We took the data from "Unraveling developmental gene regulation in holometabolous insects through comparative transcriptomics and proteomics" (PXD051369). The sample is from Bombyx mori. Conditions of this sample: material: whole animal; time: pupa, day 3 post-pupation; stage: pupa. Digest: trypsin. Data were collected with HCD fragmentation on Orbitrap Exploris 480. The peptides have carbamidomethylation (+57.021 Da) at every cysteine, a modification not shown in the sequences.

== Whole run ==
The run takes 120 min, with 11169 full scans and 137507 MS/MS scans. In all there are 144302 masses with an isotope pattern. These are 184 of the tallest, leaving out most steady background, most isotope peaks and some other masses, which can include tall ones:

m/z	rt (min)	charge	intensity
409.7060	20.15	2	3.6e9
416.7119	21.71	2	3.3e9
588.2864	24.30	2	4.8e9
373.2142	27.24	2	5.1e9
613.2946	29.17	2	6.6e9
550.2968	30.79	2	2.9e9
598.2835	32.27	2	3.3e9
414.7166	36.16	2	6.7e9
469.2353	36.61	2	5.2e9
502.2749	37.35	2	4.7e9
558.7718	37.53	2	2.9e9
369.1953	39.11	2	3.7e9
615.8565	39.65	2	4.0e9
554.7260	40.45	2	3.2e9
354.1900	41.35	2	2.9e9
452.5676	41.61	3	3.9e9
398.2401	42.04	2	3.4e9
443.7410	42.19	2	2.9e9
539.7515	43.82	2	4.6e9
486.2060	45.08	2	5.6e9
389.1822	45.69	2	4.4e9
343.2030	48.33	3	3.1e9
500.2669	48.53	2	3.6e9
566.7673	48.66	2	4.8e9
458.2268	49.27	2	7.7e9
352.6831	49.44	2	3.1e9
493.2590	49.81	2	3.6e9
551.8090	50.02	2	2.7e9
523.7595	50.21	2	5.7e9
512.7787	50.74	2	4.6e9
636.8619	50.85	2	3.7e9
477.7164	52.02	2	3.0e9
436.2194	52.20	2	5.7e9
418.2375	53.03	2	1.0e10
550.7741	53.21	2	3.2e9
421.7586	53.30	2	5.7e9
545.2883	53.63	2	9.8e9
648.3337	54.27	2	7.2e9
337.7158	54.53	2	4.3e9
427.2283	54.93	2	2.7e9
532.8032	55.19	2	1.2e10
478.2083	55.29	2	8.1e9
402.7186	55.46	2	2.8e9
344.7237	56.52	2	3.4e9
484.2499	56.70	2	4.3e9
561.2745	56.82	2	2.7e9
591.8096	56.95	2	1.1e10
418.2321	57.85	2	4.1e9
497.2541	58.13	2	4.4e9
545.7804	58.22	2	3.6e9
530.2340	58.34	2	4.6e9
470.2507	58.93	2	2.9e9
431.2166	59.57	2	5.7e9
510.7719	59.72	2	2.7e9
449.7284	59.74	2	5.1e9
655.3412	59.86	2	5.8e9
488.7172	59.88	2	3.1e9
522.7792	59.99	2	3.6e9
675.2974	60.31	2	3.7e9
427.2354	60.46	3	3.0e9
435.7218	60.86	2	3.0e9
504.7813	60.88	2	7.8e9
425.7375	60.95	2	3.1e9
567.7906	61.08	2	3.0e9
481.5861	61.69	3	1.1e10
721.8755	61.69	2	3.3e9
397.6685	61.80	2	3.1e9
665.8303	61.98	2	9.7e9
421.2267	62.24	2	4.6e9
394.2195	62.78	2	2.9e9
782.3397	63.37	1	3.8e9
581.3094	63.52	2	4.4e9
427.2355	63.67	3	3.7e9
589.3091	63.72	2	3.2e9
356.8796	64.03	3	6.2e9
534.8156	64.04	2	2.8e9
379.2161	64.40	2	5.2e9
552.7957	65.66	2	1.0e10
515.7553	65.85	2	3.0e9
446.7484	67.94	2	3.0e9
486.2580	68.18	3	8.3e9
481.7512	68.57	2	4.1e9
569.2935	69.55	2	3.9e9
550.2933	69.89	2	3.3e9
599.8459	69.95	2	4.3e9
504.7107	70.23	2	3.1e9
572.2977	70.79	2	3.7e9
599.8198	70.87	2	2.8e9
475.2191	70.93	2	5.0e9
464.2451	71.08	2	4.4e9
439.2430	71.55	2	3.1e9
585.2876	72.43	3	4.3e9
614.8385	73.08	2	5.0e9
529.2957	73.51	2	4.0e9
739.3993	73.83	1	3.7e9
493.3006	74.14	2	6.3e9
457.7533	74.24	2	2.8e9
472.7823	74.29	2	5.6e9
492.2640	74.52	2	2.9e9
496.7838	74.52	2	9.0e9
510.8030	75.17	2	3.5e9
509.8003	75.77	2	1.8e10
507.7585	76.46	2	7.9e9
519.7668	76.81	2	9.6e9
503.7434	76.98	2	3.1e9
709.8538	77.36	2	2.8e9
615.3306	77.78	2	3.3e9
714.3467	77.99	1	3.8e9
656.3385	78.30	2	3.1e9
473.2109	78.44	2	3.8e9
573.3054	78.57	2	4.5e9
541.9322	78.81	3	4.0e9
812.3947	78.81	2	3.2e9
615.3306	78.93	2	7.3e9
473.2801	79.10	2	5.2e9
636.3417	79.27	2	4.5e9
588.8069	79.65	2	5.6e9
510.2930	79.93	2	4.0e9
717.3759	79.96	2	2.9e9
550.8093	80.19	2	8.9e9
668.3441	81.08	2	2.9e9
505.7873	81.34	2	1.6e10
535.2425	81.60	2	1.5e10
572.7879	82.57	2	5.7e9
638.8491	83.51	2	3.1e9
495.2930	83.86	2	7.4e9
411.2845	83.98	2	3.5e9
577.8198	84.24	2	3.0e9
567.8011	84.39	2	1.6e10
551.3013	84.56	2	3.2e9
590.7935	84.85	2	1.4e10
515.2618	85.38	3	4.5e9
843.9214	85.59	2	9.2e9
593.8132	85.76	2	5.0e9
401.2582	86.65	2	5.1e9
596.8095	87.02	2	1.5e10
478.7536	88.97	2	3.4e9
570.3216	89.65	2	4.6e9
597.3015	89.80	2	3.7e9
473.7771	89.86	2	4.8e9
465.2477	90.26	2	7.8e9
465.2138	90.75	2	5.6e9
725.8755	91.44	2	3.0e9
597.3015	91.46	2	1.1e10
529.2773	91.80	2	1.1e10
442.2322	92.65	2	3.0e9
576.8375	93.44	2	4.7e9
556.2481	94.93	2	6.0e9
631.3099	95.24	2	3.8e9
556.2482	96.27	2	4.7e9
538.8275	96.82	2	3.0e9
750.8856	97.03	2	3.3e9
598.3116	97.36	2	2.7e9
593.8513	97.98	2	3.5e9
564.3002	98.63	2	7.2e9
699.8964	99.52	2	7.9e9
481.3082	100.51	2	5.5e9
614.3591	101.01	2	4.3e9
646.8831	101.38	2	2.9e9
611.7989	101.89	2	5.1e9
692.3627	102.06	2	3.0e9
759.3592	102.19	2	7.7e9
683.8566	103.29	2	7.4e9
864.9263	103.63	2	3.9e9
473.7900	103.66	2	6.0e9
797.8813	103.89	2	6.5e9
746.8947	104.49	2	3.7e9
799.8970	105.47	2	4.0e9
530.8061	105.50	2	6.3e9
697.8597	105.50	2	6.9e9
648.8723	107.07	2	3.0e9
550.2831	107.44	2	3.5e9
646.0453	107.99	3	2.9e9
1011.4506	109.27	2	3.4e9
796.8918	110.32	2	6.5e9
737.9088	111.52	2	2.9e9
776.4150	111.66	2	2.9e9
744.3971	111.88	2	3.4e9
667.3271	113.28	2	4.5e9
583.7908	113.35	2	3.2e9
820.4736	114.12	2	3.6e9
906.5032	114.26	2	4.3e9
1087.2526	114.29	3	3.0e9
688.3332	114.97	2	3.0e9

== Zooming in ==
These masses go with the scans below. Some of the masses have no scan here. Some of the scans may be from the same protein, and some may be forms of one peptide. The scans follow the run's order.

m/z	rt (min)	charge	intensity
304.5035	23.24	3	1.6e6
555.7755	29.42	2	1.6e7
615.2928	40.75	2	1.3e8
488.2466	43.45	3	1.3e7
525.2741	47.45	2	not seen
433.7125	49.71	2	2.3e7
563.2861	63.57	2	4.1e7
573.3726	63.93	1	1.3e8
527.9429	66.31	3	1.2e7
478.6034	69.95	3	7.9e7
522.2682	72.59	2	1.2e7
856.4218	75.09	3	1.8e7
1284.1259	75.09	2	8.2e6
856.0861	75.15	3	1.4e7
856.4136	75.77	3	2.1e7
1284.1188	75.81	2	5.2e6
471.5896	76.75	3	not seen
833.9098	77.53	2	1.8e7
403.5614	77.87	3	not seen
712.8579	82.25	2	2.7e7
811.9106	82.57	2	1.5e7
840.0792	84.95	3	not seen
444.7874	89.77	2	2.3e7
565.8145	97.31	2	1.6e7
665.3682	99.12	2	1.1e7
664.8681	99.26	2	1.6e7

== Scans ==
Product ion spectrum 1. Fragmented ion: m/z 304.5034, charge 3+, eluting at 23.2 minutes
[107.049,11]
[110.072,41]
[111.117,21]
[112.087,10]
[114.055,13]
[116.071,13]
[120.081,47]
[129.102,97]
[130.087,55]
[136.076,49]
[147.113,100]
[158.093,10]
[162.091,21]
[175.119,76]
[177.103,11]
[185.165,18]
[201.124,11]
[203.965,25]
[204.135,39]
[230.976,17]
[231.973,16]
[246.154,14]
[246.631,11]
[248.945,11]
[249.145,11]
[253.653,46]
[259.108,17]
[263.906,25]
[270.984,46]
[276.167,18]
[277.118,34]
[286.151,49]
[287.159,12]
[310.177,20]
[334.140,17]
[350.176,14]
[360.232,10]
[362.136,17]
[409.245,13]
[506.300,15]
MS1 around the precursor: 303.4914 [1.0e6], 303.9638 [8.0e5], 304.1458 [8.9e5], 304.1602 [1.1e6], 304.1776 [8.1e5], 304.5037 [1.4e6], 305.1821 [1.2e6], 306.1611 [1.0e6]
Ion assignments: 147.113 y_1 +K | 204.135 y_2 +G | 249.145 y_5++ +HGV | 350.176 y_7++ +SD | 129.102 y_1-H2O | 130.087 y_1-NH3 | 185.165 a_2 | 110.072 imm. H
Proposed peptide: LVSDHGVGK
Probability: 75%
Also possible: none

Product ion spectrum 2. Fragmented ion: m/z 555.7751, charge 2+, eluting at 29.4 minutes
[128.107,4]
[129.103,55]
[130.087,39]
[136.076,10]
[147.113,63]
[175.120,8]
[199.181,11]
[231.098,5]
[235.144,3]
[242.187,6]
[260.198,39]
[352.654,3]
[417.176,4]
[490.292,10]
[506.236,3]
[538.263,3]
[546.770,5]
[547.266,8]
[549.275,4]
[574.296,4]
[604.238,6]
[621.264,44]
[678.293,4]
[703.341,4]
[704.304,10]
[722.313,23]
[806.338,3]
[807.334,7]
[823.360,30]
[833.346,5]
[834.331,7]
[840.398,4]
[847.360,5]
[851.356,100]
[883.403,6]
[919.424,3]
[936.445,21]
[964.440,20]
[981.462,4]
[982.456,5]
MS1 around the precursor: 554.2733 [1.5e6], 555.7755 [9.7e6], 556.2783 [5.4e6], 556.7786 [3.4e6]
Ion assignments: 147.113 y_1 +K | 260.198 y_2 +L | 490.292 y_4 +TE | 506.236 b_4 | 621.264 b_5 +D | 722.313 b_6 +T | 851.356 b_7 +E | 964.440 b_8 +L | 129.103 y_1-H2O | 130.087 y_1-NH3 | 242.187 y_2-H2O | 604.238 b_5-NH3 | 704.304 b_6-H2O | 352.654 b_6-H2O++ | 833.346 b_7-H2O | 834.331 b_7-NH3 | 417.176 b_7-H2O++ | 823.360 a_7 | 936.445 a_8 | 546.770 precursor-H2O++ | 547.266 precursor-NH3++ | 231.098 int TE | 136.076 imm. Y
Proposed peptide: REYGDTELK
Probability: 99%
Also possible: none

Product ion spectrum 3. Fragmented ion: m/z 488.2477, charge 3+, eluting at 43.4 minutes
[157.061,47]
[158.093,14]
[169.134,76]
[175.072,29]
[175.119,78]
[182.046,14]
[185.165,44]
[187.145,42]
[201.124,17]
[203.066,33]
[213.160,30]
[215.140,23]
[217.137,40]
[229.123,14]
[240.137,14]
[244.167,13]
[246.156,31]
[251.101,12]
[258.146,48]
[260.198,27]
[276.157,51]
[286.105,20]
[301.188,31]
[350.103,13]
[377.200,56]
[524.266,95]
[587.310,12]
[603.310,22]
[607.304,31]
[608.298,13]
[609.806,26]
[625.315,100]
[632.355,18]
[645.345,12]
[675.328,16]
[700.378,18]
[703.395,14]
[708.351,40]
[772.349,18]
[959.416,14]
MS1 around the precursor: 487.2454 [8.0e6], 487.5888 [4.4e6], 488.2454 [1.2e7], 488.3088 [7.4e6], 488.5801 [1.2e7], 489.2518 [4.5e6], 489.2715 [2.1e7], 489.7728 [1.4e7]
Ion assignments: 175.119 y_1 +R | 609.806 y_10++ | 201.124 b_3++ +MIR | 587.310 b_10++ | 158.093 y_1-NH3 | 217.137 a_2
Proposed peptide: MIREKDGETIDR
Probability: 40%
Also possible: none

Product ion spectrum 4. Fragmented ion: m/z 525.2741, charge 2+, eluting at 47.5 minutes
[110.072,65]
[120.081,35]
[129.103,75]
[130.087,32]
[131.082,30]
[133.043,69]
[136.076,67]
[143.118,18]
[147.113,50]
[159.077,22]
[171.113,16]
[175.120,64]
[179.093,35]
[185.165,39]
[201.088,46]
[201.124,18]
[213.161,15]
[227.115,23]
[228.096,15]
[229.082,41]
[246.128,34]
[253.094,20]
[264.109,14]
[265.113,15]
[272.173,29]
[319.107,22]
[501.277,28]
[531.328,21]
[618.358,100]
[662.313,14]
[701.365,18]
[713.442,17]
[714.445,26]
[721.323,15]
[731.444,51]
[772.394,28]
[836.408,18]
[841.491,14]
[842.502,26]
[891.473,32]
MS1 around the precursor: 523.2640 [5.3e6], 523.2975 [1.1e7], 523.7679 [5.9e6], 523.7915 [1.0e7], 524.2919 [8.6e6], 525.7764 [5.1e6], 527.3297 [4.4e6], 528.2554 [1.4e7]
Ion assignments: 175.120 y_1 +R | 531.328 y_5 | 618.358 y_6 +S | 731.444 y_7 +L | 891.473 y_8 +C | 159.077 b_2 +SA | 319.107 b_3 +C | 131.082 a_2 | 133.043 imm. C(cam)
Proposed peptide: SACLSTVGVR
Probability: 99%
Also possible: none

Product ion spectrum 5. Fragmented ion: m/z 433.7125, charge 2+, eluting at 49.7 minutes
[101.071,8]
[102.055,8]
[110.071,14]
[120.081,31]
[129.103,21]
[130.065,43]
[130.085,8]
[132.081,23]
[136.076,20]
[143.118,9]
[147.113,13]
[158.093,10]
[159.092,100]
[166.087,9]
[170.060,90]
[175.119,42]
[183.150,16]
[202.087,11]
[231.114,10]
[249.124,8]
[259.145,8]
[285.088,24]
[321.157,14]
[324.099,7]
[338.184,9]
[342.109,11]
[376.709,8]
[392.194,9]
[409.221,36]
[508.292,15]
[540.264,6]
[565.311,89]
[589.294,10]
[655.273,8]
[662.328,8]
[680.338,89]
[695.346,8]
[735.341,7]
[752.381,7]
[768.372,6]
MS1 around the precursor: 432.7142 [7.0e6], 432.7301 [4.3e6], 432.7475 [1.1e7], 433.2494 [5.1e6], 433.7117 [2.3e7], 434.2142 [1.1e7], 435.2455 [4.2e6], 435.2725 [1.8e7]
Ion assignments: 175.119 y_1 +R | 338.184 y_2 +Y | 409.221 y_3 +A | 508.292 y_4 +V | 565.311 y_5 +G | 680.338 y_6 +D | 158.093 y_1-NH3 | 321.157 y_2-NH3 | 392.194 y_3-NH3 | 662.328 y_6-H2O | 136.076 imm. Y | 159.092 imm. W
Proposed peptide: WDGVAYR
Probability: 99%
Also possible: none

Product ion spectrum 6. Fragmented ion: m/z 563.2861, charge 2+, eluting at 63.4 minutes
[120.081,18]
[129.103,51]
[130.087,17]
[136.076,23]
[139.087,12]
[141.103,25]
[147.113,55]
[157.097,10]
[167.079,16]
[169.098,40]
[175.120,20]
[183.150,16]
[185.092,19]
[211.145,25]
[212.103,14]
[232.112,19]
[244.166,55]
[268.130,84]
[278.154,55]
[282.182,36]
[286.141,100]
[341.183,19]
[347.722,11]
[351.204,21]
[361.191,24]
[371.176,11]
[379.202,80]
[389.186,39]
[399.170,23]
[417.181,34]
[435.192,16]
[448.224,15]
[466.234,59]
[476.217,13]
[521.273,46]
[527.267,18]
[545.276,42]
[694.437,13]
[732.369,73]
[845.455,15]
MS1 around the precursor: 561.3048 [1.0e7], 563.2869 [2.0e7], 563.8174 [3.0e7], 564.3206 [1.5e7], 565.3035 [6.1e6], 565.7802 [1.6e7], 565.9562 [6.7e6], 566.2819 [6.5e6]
Ion assignments: none
Proposed peptide: none found

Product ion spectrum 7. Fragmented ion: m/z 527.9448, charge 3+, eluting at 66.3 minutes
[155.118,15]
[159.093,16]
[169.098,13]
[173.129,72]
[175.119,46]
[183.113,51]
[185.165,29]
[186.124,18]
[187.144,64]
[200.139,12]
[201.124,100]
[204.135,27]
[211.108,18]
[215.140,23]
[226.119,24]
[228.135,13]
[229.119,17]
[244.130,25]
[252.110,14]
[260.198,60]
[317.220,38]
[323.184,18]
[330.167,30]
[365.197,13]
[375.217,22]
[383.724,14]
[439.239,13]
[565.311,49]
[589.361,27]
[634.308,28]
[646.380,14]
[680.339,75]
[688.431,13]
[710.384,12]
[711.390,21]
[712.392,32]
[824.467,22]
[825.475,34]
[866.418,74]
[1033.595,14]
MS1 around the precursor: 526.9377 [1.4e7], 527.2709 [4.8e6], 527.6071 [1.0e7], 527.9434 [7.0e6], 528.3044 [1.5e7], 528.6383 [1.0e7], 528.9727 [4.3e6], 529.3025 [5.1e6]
Ion assignments: 175.119 y_1 +R | 565.311 y_5 | 680.339 y_6 +D | 866.418 y_7 +W | 634.308 y_11++ | 201.124 b_2 +VT | 183.113 b_2-H2O | 173.129 a_2 | 187.144 int TI-CO | 215.140 int TI | 228.135 int GVA | 244.130 int DK | 159.093 imm. W
Proposed peptide: VTISADKWDGVAYR via the M+1 peak
Probability: 90%
Also possible: none

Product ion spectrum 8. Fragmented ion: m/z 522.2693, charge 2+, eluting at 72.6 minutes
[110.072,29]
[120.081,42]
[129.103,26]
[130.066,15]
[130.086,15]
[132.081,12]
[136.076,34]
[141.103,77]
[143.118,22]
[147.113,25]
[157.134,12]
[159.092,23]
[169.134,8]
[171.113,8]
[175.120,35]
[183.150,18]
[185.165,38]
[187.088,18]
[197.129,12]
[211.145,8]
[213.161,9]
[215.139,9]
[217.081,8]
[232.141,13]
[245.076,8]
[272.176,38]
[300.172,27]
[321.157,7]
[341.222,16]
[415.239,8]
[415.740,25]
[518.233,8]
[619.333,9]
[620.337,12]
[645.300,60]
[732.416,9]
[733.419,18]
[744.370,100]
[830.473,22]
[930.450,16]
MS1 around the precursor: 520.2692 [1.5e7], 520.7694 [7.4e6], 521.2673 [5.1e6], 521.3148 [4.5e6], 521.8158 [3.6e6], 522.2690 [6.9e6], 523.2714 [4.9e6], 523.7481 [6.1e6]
Ion assignments: 175.120 y_1 +R | 645.300 y_5 | 744.370 y_6 +V | 930.450 y_7 +W | 300.172 b_2 +LW | 321.157 y_2-NH3 | 272.176 a_2 | 136.076 imm. Y | 159.092 imm. W
Proposed peptide: LWVGSYYR
Probability: 99%
Also possible: none

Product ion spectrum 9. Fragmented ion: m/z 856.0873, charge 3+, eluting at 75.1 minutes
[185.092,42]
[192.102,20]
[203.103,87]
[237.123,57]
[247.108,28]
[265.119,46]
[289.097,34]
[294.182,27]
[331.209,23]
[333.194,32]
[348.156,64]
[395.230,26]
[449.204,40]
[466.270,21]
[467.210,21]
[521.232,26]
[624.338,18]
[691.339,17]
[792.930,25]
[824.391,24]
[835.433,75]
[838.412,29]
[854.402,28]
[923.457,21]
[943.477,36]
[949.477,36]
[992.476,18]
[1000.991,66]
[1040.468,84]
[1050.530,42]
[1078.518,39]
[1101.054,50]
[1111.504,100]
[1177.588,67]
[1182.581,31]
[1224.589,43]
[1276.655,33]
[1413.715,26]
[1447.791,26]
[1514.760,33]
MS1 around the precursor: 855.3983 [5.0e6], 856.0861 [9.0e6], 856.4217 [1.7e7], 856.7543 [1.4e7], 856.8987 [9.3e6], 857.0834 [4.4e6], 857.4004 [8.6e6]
Ion assignments: 294.182 y_2 +FK | 395.230 y_3 +T | 466.270 y_4 +A | 624.338 y_6 +GT | 835.433 y_8 +PN | 949.477 y_9 +N | 1078.518 y_10 +E | 1177.588 y_11 +V | 1276.655 y_12 +V | 1413.715 y_13 +H | 1514.760 y_14 +T | 943.477 y_18++ | 1000.991 y_19++ +D | 1050.530 y_20++ +V | 1101.054 y_21++ +T | 1182.581 y_22++ +Y | 203.103 b_2 +TT | 467.210 b_4 +YT | 992.476 y_19-NH3++ | 1224.589 y_23-NH3++ | 185.092 b_2-H2O | 348.156 b_3-H2O | 449.204 b_4-H2O | 237.123 int TY-CO | 247.108 int TY-H2O | 265.119 int TY
Proposed peptide: TTYTVDGNTVTHVVENPNGTATFK
Probability: 99%
Also possible: none

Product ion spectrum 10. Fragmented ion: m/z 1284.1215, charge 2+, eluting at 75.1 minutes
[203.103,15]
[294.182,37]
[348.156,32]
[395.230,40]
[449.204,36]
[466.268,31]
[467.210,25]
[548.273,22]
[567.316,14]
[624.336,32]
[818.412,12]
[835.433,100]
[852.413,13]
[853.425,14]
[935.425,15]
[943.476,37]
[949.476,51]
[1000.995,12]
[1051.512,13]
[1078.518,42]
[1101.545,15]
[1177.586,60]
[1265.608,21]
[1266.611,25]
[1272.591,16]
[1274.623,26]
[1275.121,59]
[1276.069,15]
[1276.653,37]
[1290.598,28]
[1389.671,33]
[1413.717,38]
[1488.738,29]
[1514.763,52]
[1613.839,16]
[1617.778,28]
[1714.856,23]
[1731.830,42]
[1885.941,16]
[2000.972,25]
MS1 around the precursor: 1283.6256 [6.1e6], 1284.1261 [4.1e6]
Ion assignments: 294.182 y_2 +FK | 395.230 y_3 +T | 466.268 y_4 +A | 567.316 y_5 +T | 624.336 y_6 +G | 835.433 y_8 +PN | 949.476 y_9 +N | 1078.518 y_10 +E | 1177.586 y_11 +V | 1276.653 y_12 +V | 1413.717 y_13 +H | 1514.763 y_14 +T | 1613.839 y_15 +V | 1885.941 y_18 +GNT | 943.476 y_18++ | 2000.972 y_19 +D | 1000.995 y_19++ | 203.103 b_2 +TT | 467.210 b_4 +YT | 1290.598 b_12 | 1389.671 b_13 +V | 1488.738 b_14 +V | 1617.778 b_15 +E | 1731.830 b_16 +N | 818.412 y_8-NH3 | 348.156 b_3-H2O | 449.204 b_4-H2O | 548.273 b_5-H2O | 1272.591 b_12-H2O | 1274.623 precursor-H2O++ | 1275.121 precursor-NH3++
Proposed peptide: TTYTVDGNTVTHVVENPNGTATFK via the M+1 peak
Probability: 99%
Also possible: none

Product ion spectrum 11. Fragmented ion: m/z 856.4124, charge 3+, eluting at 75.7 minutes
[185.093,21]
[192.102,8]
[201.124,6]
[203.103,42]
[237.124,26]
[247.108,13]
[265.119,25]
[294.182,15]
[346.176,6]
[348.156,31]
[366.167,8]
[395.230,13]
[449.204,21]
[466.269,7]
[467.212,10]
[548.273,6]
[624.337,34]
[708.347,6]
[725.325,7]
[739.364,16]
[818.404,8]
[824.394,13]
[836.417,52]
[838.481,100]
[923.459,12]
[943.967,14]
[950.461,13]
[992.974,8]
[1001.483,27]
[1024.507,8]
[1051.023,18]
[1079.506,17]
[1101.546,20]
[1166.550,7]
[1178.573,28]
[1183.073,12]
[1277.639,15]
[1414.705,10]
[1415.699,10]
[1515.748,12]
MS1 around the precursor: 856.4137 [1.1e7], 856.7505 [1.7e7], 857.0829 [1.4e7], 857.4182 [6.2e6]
Against scan 9, this peptide measures about 0.98 Da heavier. Shared peaks include that scan's b_2, b_4, y_2, y_3, y_4 and y_6. Shifted by that mass: scan 9's y_8 to 836.417, y_9 to 950.461, y_10 to 1079.506, y_11 to 1178.573, y_12 to 1277.639.
Ion assignments: 294.182 y_2 +FK | 395.230 y_3 +T | 466.269 y_4 +A | 624.337 y_6 +GT | 739.364 y_7 +N[Deamidated] | 836.417 y_8 +P | 950.461 y_9 +N | 1079.506 y_10 +E | 1178.573 y_11 +V | 1277.639 y_12 +V | 1414.705 y_13 +H | 1515.748 y_14 +T | 943.967 y_18++ | 1001.483 y_19++ +D | 1051.023 y_20++ +V | 1101.546 y_21++ +T | 1183.073 y_22++ +Y | 203.103 b_2 +TT | 366.167 b_3 +Y | 467.212 b_4 +T | 818.404 y_8-H2O | 992.974 y_19-NH3++ | 185.093 b_2-H2O | 348.156 b_3-H2O | 449.204 b_4-H2O | 548.273 b_5-H2O | 201.124 int TV | 237.124 int TY-CO | 247.108 int TY-H2O | 265.119 int TY | 1415.699 y_13 isotope
Proposed peptide: TTYTVDGNTVTHVVENPN[Deamidated]GTATFK
Probability: 99%
Also possible: none

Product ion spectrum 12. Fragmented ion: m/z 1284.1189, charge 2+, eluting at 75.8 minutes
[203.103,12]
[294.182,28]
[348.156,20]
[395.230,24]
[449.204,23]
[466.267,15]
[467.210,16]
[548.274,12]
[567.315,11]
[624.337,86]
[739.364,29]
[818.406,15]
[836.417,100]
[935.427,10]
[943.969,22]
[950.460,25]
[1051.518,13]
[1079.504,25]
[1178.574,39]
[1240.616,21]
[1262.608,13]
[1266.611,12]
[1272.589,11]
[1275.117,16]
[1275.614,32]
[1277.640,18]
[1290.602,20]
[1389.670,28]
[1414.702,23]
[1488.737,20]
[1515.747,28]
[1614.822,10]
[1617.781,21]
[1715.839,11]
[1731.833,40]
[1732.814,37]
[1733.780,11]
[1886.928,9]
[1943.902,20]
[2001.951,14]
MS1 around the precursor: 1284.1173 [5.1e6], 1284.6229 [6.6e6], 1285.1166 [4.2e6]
Same neutral mass as scan 11, at another charge and at about the same time. The peaks in common include that scan's y_8, y_9, y_10, y_11, y_12, y_13, y_14 and y_18++.
Ion assignments: 294.182 y_2 +FK | 395.230 y_3 +T | 466.267 y_4 +A | 567.315 y_5 +T | 624.337 y_6 +G | 739.364 y_7 +N[Deamidated] | 836.417 y_8 +P | 950.460 y_9 +N | 1079.504 y_10 +E | 1178.574 y_11 +V | 1277.640 y_12 +V | 1414.702 y_13 +H | 1515.747 y_14 +T | 1614.822 y_15 +V | 1886.928 y_18 +GNT | 943.969 y_18++ | 2001.951 y_19 +D | 203.103 b_2 +TT | 467.210 b_4 +YT | 1290.602 b_12 | 1389.670 b_13 +V | 1488.737 b_14 +V | 1617.781 b_15 +E | 1731.833 b_16 +N | 1943.902 b_18 +PN[Deamidated] | 818.406 y_8-H2O | 348.156 b_3-H2O | 449.204 b_4-H2O | 548.274 b_5-H2O | 1272.589 b_12-H2O | 1262.608 a_12 | 1275.117 precursor-H2O++ | 1275.614 precursor-NH3++
Proposed peptide: TTYTVDGNTVTHVVENPN[Deamidated]GTATFK
Probability: 99%
Also possible: none

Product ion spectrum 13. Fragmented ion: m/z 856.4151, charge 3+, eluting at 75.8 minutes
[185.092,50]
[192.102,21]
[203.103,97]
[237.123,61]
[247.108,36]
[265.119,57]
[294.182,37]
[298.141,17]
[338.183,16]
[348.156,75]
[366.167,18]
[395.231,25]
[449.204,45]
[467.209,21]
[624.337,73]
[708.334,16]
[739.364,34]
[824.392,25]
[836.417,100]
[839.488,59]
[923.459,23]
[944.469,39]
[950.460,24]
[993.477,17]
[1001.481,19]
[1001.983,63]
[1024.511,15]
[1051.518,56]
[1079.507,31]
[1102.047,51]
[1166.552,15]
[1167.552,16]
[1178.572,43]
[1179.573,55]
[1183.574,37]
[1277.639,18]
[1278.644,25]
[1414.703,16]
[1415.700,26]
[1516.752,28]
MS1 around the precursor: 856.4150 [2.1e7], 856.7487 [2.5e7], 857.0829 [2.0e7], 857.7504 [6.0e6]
Same neutral mass as scan 12, in a different charge state and at about the same time. Recurring here: that scan's y_6, y_7, y_8, y_9, y_10, y_11, y_12 and y_13.
Ion assignments: 294.182 y_2 +FK | 395.231 y_3 +T | 624.337 y_6 +GTA | 739.364 y_7 +N[Deamidated] | 836.417 y_8 +P | 950.460 y_9 +N | 1079.507 y_10 +E | 1178.572 y_11 +V | 1277.639 y_12 +V | 1414.703 y_13 +H | 1001.481 y_19++ | 203.103 b_2 +TT | 366.167 b_3 +Y | 185.092 b_2-H2O | 348.156 b_3-H2O | 449.204 b_4-H2O | 237.123 int TY-CO | 247.108 int TY-H2O | 265.119 int TY | 338.183 int VTH | 1179.573 y_11 isotope | 1278.644 y_12 isotope | 1415.700 y_13 isotope
Proposed peptide: TTYTVDGNTVTHVVENPN[Deamidated]GTATFK
Probability: 99%
Also possible: none

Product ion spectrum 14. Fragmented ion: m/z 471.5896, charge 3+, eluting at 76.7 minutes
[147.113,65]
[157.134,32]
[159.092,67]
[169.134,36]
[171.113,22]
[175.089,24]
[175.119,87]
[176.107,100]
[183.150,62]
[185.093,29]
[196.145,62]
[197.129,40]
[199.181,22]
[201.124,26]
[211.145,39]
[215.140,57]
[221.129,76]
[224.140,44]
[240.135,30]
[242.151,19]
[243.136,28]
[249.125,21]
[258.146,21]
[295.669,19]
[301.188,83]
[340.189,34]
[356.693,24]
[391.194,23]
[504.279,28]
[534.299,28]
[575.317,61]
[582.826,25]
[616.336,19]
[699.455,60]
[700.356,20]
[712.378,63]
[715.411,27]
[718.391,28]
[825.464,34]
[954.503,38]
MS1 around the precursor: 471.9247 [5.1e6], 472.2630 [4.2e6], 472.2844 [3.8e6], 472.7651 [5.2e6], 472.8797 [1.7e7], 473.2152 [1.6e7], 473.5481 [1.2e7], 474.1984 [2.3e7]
Ion assignments: 175.119 y_1 +R | 391.194 y_3 +SE | 504.279 y_4 +I | 575.317 y_5 +A | 712.378 y_6 +H | 356.693 y_6++ | 825.464 y_7 +L | 954.503 y_8 +E | 534.299 y_9++ +L | 582.826 y_10++ +P | 249.125 b_2 +FT | 221.129 a_2 | 340.189 int PLE
Proposed peptide: FTPLELHAISER
Probability: 99%
Also possible: none

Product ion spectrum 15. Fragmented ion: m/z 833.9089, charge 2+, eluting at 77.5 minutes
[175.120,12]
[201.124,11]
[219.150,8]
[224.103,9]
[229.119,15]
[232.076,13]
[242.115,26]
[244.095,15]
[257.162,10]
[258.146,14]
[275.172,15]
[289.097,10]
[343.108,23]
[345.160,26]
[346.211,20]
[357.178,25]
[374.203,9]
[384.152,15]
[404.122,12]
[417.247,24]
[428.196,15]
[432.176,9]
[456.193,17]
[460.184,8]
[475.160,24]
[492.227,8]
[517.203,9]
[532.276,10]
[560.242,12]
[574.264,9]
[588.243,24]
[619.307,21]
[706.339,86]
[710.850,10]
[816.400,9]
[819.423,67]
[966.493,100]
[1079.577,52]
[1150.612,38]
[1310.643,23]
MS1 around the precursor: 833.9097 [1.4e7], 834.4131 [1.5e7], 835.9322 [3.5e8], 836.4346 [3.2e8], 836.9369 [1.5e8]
Ion assignments: 275.172 y_2 +QK | 346.211 y_3 +A | 417.247 y_4 +A | 532.276 y_5 +D | 619.307 y_6 +S | 706.339 y_7 +S | 819.423 y_8 +I | 966.493 y_9 +F | 1079.577 y_10 +L | 1150.612 y_11 +A | 1310.643 y_12 +C | 229.119 b_2 +ID | 357.178 b_3 +Q | 517.203 b_4 +C | 588.243 b_5 +A | 257.162 y_2-H2O | 258.146 y_2-NH3 | 345.160 y_7-NH3++ | 710.850 y_13-H2O++ | 201.124 a_2 | 232.076 int CA | 244.095 int DQ | 289.097 int QC | 404.122 int DQC | 475.160 int DQCA | 492.227 int CALF
Proposed peptide: IDQCALFISSDAAQK
Probability: 75%
Also possible: none

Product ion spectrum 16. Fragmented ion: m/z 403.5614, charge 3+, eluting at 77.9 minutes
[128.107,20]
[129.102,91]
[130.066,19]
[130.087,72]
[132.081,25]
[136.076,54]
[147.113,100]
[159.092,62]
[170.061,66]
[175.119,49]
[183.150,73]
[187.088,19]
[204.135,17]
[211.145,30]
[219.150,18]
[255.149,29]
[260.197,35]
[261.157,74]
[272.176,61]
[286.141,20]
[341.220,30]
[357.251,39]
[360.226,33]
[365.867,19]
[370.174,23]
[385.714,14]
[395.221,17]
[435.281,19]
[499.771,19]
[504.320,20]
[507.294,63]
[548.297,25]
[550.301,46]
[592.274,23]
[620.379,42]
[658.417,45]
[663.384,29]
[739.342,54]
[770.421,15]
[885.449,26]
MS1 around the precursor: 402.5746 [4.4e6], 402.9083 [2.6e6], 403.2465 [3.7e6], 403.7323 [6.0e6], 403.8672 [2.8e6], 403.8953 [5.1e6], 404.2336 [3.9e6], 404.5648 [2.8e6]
Ion assignments: 147.113 y_1 +K | 260.197 y_2 +L | 357.251 y_3 +P | 504.320 y_4 +F | 770.421 y_6 +HE | 385.714 y_6++ | 885.449 y_7 +D | 499.771 y_8++ +L | 548.297 y_9++ +P | 365.867 y_9+++ | 211.145 b_2 +LP | 129.102 y_1-H2O | 130.087 y_1-NH3 | 183.150 a_2 | 592.274 int PLDHE | 739.342 int PLDHEF
Proposed peptide: LPLDHEFPLK
Probability: 99%
Also possible: none

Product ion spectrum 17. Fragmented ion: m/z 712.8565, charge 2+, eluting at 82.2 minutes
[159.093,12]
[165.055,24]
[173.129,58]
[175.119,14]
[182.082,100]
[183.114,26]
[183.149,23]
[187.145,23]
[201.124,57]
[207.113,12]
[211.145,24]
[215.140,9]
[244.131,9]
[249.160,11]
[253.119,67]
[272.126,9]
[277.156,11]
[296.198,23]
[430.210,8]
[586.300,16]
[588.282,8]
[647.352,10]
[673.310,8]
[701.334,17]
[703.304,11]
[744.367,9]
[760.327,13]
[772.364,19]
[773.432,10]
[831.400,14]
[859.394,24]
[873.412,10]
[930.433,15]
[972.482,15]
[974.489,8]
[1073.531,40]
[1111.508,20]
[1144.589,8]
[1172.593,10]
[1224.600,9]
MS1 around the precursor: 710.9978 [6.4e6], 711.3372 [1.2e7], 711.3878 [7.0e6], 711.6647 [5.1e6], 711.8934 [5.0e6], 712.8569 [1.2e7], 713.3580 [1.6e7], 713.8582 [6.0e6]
Ion assignments: 182.082 y_1 +Y | 253.119 y_2 +A | 1111.508 y_10 | 1224.600 y_11 +I | 201.124 b_2 +VT | 1073.531 b_10 | 1172.593 b_11 +V | 183.114 b_2-H2O | 296.198 b_3-H2O | 173.129 a_2 | 187.145 int TI-CO | 215.140 int TI | 244.131 int DK | 272.126 int DGV | 430.210 int DKW | 159.093 imm. W
Proposed peptide: VTISADKWDGVAY
Probability: 90%
Also possible: none

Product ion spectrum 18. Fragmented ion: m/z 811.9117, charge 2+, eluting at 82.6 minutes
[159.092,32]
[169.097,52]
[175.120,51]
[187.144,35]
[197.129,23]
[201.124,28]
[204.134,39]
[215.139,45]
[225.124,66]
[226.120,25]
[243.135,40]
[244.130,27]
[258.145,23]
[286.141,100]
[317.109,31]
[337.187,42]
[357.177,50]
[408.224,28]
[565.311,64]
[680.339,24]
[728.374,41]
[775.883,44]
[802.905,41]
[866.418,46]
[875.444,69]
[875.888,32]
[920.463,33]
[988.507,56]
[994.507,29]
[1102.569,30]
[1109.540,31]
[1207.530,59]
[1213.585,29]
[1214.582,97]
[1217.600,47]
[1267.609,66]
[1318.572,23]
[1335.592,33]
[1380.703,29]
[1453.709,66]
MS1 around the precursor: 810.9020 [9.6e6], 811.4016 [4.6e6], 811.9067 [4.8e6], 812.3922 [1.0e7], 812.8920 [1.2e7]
Against scan 5, this peptide measures about 756.40 Da heavier. Recurring here: scan 5's y_1, y_5 and y_6.
Ion assignments: 175.120 y_1 +R | 565.311 y_5 | 680.339 y_6 +D | 866.418 y_7 +W | 994.507 y_8 +K | 1109.540 y_9 +D | 1267.609 y_11 +SA | 1380.703 y_12 +I | 243.135 b_2 +[Acetyl]-VT | 225.124 b_2-H2O | 215.139 a_2 | 802.905 precursor-H2O++ | 159.092 imm. W
Proposed peptide: [Acetyl]-VTISADKWDGVAYR
Probability: 85%
Also possible: none

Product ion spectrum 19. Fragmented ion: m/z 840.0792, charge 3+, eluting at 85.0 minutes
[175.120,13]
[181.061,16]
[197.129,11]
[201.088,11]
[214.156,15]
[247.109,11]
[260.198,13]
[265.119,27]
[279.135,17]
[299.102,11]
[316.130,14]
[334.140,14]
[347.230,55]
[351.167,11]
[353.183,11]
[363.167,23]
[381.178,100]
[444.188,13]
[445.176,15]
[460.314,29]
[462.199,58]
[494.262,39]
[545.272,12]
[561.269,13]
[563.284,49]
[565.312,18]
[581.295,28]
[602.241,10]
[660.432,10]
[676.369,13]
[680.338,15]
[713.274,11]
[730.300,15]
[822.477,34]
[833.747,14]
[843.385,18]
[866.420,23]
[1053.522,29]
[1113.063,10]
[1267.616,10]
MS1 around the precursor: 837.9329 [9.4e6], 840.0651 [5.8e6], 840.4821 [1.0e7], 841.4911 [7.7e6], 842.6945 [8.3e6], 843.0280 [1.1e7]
Ion assignments: 175.120 y_1 +R | 565.312 y_5 | 680.338 y_6 +D | 866.420 y_7 +W | 1267.616 y_11 | 265.119 a_2 | 833.747 precursor-NH3+++
Proposed peptide: EYGDTELKVTISADKWDGVAYR via the M+2 peak
Probability: 60%
Also possible: none

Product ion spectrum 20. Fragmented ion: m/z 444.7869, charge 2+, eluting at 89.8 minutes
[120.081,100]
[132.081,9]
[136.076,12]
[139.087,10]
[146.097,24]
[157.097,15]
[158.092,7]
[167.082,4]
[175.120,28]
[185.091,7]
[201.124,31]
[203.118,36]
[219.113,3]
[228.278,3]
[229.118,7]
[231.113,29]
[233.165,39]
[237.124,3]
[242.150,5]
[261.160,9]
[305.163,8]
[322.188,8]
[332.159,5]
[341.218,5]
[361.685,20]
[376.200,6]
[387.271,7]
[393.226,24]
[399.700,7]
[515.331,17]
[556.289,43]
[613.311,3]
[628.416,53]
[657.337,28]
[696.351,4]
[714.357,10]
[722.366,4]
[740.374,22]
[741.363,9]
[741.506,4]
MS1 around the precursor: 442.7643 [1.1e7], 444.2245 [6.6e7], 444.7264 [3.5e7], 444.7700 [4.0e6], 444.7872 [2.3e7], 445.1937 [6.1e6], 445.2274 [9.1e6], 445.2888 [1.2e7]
Ion assignments: 175.120 y_1 +R | 387.271 y_3 +VI | 515.331 y_4 +Q | 628.416 y_5 +L | 741.506 y_6 +I | 261.160 b_2 +FI | 158.092 y_1-NH3 | 233.165 a_2 | 341.218 int LQV | 120.081 imm. F
Proposed peptide: FILQVIR
Probability: 99%
Also possible: none

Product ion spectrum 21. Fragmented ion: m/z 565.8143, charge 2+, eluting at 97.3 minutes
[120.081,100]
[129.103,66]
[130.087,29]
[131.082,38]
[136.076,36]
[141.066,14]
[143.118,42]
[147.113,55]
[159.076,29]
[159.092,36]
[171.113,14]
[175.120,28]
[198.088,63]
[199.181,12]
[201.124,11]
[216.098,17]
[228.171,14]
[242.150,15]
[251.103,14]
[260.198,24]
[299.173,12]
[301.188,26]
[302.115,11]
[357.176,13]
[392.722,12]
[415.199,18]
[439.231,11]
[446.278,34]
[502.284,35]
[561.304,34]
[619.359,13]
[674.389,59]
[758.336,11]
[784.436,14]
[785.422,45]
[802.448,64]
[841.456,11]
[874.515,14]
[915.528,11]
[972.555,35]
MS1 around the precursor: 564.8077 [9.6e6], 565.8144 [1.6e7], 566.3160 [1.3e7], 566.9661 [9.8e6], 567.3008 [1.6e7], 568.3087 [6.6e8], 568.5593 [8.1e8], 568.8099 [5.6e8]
Ion assignments: 147.113 y_1 +K | 260.198 y_2 +L | 446.278 y_3 +W | 561.304 y_4 +D | 674.389 y_5 +L | 802.448 y_6 +Q | 915.528 y_7 +L | 972.555 y_8 +G | 159.076 b_2 +AS | 216.098 b_3 +G | 129.103 y_1-H2O | 130.087 y_1-NH3 | 784.436 y_6-H2O | 785.422 y_6-NH3 | 392.722 y_6-H2O++ | 141.066 b_2-H2O | 198.088 b_3-H2O | 439.231 b_5-H2O | 131.082 a_2 | 143.118 int GL-CO | 171.113 int GL | 242.150 int LQ | 299.173 int GLQ | 302.115 int DW | 357.176 int QLD | 415.199 int LDW | 159.092 imm. W
Proposed peptide: ASGLQLDWLK
Probability: 99%
Also possible: none

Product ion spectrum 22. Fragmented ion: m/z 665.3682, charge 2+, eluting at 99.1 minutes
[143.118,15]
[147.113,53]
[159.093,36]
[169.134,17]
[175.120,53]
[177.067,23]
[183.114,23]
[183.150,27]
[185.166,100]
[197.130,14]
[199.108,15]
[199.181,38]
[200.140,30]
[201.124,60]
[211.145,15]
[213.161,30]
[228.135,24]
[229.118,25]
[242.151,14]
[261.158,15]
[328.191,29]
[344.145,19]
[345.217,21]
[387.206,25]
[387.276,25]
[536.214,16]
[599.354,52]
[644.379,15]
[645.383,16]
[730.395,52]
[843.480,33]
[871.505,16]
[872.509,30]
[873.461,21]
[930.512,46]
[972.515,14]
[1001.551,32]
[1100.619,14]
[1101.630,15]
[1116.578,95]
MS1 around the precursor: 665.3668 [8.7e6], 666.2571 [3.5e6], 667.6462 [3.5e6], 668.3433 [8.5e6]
Ion assignments: 175.120 y_1 +R | 387.276 y_3 +VL | 599.354 y_5 +PD | 730.395 y_6 +M | 843.480 y_7 +I | 930.512 y_8 +S | 1001.551 y_9 +A | 1116.578 y_10 +D | 213.161 b_2 +VI | 328.191 b_3 +D | 185.166 a_2 | 183.114 int SI-H2O | 201.124 int SI | 229.118 int ID
Proposed peptide: VIDASIMPDVLR via the M+1 peak
Probability: 99%
Also possible: none

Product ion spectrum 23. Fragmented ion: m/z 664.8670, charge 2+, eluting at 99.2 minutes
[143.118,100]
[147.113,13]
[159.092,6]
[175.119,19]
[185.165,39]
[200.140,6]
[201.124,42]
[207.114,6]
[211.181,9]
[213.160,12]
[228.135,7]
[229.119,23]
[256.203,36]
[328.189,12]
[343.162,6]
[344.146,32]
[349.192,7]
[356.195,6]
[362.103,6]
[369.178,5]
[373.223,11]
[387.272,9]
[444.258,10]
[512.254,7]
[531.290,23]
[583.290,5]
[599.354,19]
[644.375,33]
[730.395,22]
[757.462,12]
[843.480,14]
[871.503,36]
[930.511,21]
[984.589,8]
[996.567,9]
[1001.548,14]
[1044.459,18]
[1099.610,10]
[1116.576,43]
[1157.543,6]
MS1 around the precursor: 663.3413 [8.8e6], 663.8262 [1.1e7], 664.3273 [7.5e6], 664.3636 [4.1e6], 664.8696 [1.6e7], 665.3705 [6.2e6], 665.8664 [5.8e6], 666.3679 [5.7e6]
Ion assignments: 175.119 y_1 +R | 387.272 y_3 +VL | 599.354 y_5 +PD | 843.480 y_7 +IM | 930.511 y_8 +S | 1001.548 y_9 +A | 1116.576 y_10 +D | 213.160 b_2 +VI | 328.189 b_3 +D | 185.165 a_2
Proposed peptide: VIDASIMPDVLR
Probability: 99%
Also possible: none

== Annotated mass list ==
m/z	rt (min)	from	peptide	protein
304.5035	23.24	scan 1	LVSDHGVGK (uncertain)	PX domain-containing protein (A0A8R2QT42), if the peptide is right
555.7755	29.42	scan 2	REYGDTELK	BmFABP2
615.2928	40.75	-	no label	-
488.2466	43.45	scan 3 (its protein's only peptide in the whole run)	MIREKDGETIDR (only a guess)	Fatty acyl-CoA reductase (A0A8R2R1J1), if the peptide is right (rests on one peptide)
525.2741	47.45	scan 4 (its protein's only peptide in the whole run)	SACLSTVGVR	Phosphatidylinositol glycan (Q1HPH2) (rests on one peptide)
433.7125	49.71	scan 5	WDGVAYR	BmFABP2
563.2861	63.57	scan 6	no label	-
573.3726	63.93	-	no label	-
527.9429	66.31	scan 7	VTISADKWDGVAYR via the M+1 peak	BmFABP2
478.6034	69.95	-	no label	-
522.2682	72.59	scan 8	LWVGSYYR	Non-lysosomal glucosylceramidase (A0A8R2G9V3)
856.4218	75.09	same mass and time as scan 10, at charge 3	TTYTVDGNTVTHVVENPNGTATFK via the M+1 peak	BmFABP2
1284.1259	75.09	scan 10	TTYTVDGNTVTHVVENPNGTATFK via the M+1 peak	BmFABP2
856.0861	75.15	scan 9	TTYTVDGNTVTHVVENPNGTATFK	BmFABP2
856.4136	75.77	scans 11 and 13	TTYTVDGNTVTHVVENPN[Deamidated]GTATFK	BmFABP2
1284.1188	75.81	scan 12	TTYTVDGNTVTHVVENPN[Deamidated]GTATFK	BmFABP2
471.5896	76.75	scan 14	FTPLELHAISER	PX domain-containing protein (A0A8R2QT42)
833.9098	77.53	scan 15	IDQCALFISSDAAQK (uncertain)	-
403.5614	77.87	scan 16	LPLDHEFPLK	Non-lysosomal glucosylceramidase (A0A8R2G9V3)
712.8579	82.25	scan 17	VTISADKWDGVAY	BmFABP2
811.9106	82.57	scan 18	[Acetyl]-VTISADKWDGVAYR	BmFABP2
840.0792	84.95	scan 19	EYGDTELKVTISADKWDGVAYR via the M+2 peak (uncertain)	BmFABP2, if the peptide is right
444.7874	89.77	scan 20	FILQVIR	Non-lysosomal glucosylceramidase (A0A8R2G9V3)
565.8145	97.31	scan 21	ASGLQLDWLK	Glucose-methanol-choline oxidoreductase N-terminal domain-containing protein (A0A8R1WLR9)
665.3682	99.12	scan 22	VIDASIMPDVLR via the M+1 peak	Glucose-methanol-choline oxidoreductase N-terminal domain-containing protein (A0A8R1WLR9)
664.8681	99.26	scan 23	VIDASIMPDVLR	Glucose-methanol-choline oxidoreductase N-terminal domain-containing protein (A0A8R1WLR9)

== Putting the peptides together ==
- Scans 2, 5, 7, 9, 10, 11, 12, 13, 17 and 18: 5 peptides of Fatty acid binding protein (BmFABP2, Q2F5R6). These scans cover residues 82-128 of its 132 residues. Scan 19 may belong here too.
- Scans 8, 16 and 20: 3 peptides of Non-lysosomal glucosylceramidase (A0A8R2G9V3). These scans cover residues 25-34, 568-574 and 772-779 of its 956 residues.
- Scans 21, 22 and 23: 2 peptides of Glucose-methanol-choline oxidoreductase N-terminal domain-containing protein (101741394, A0A8R1WLR9). These scans cover residues 515-524 and 583-594 of its 622 residues.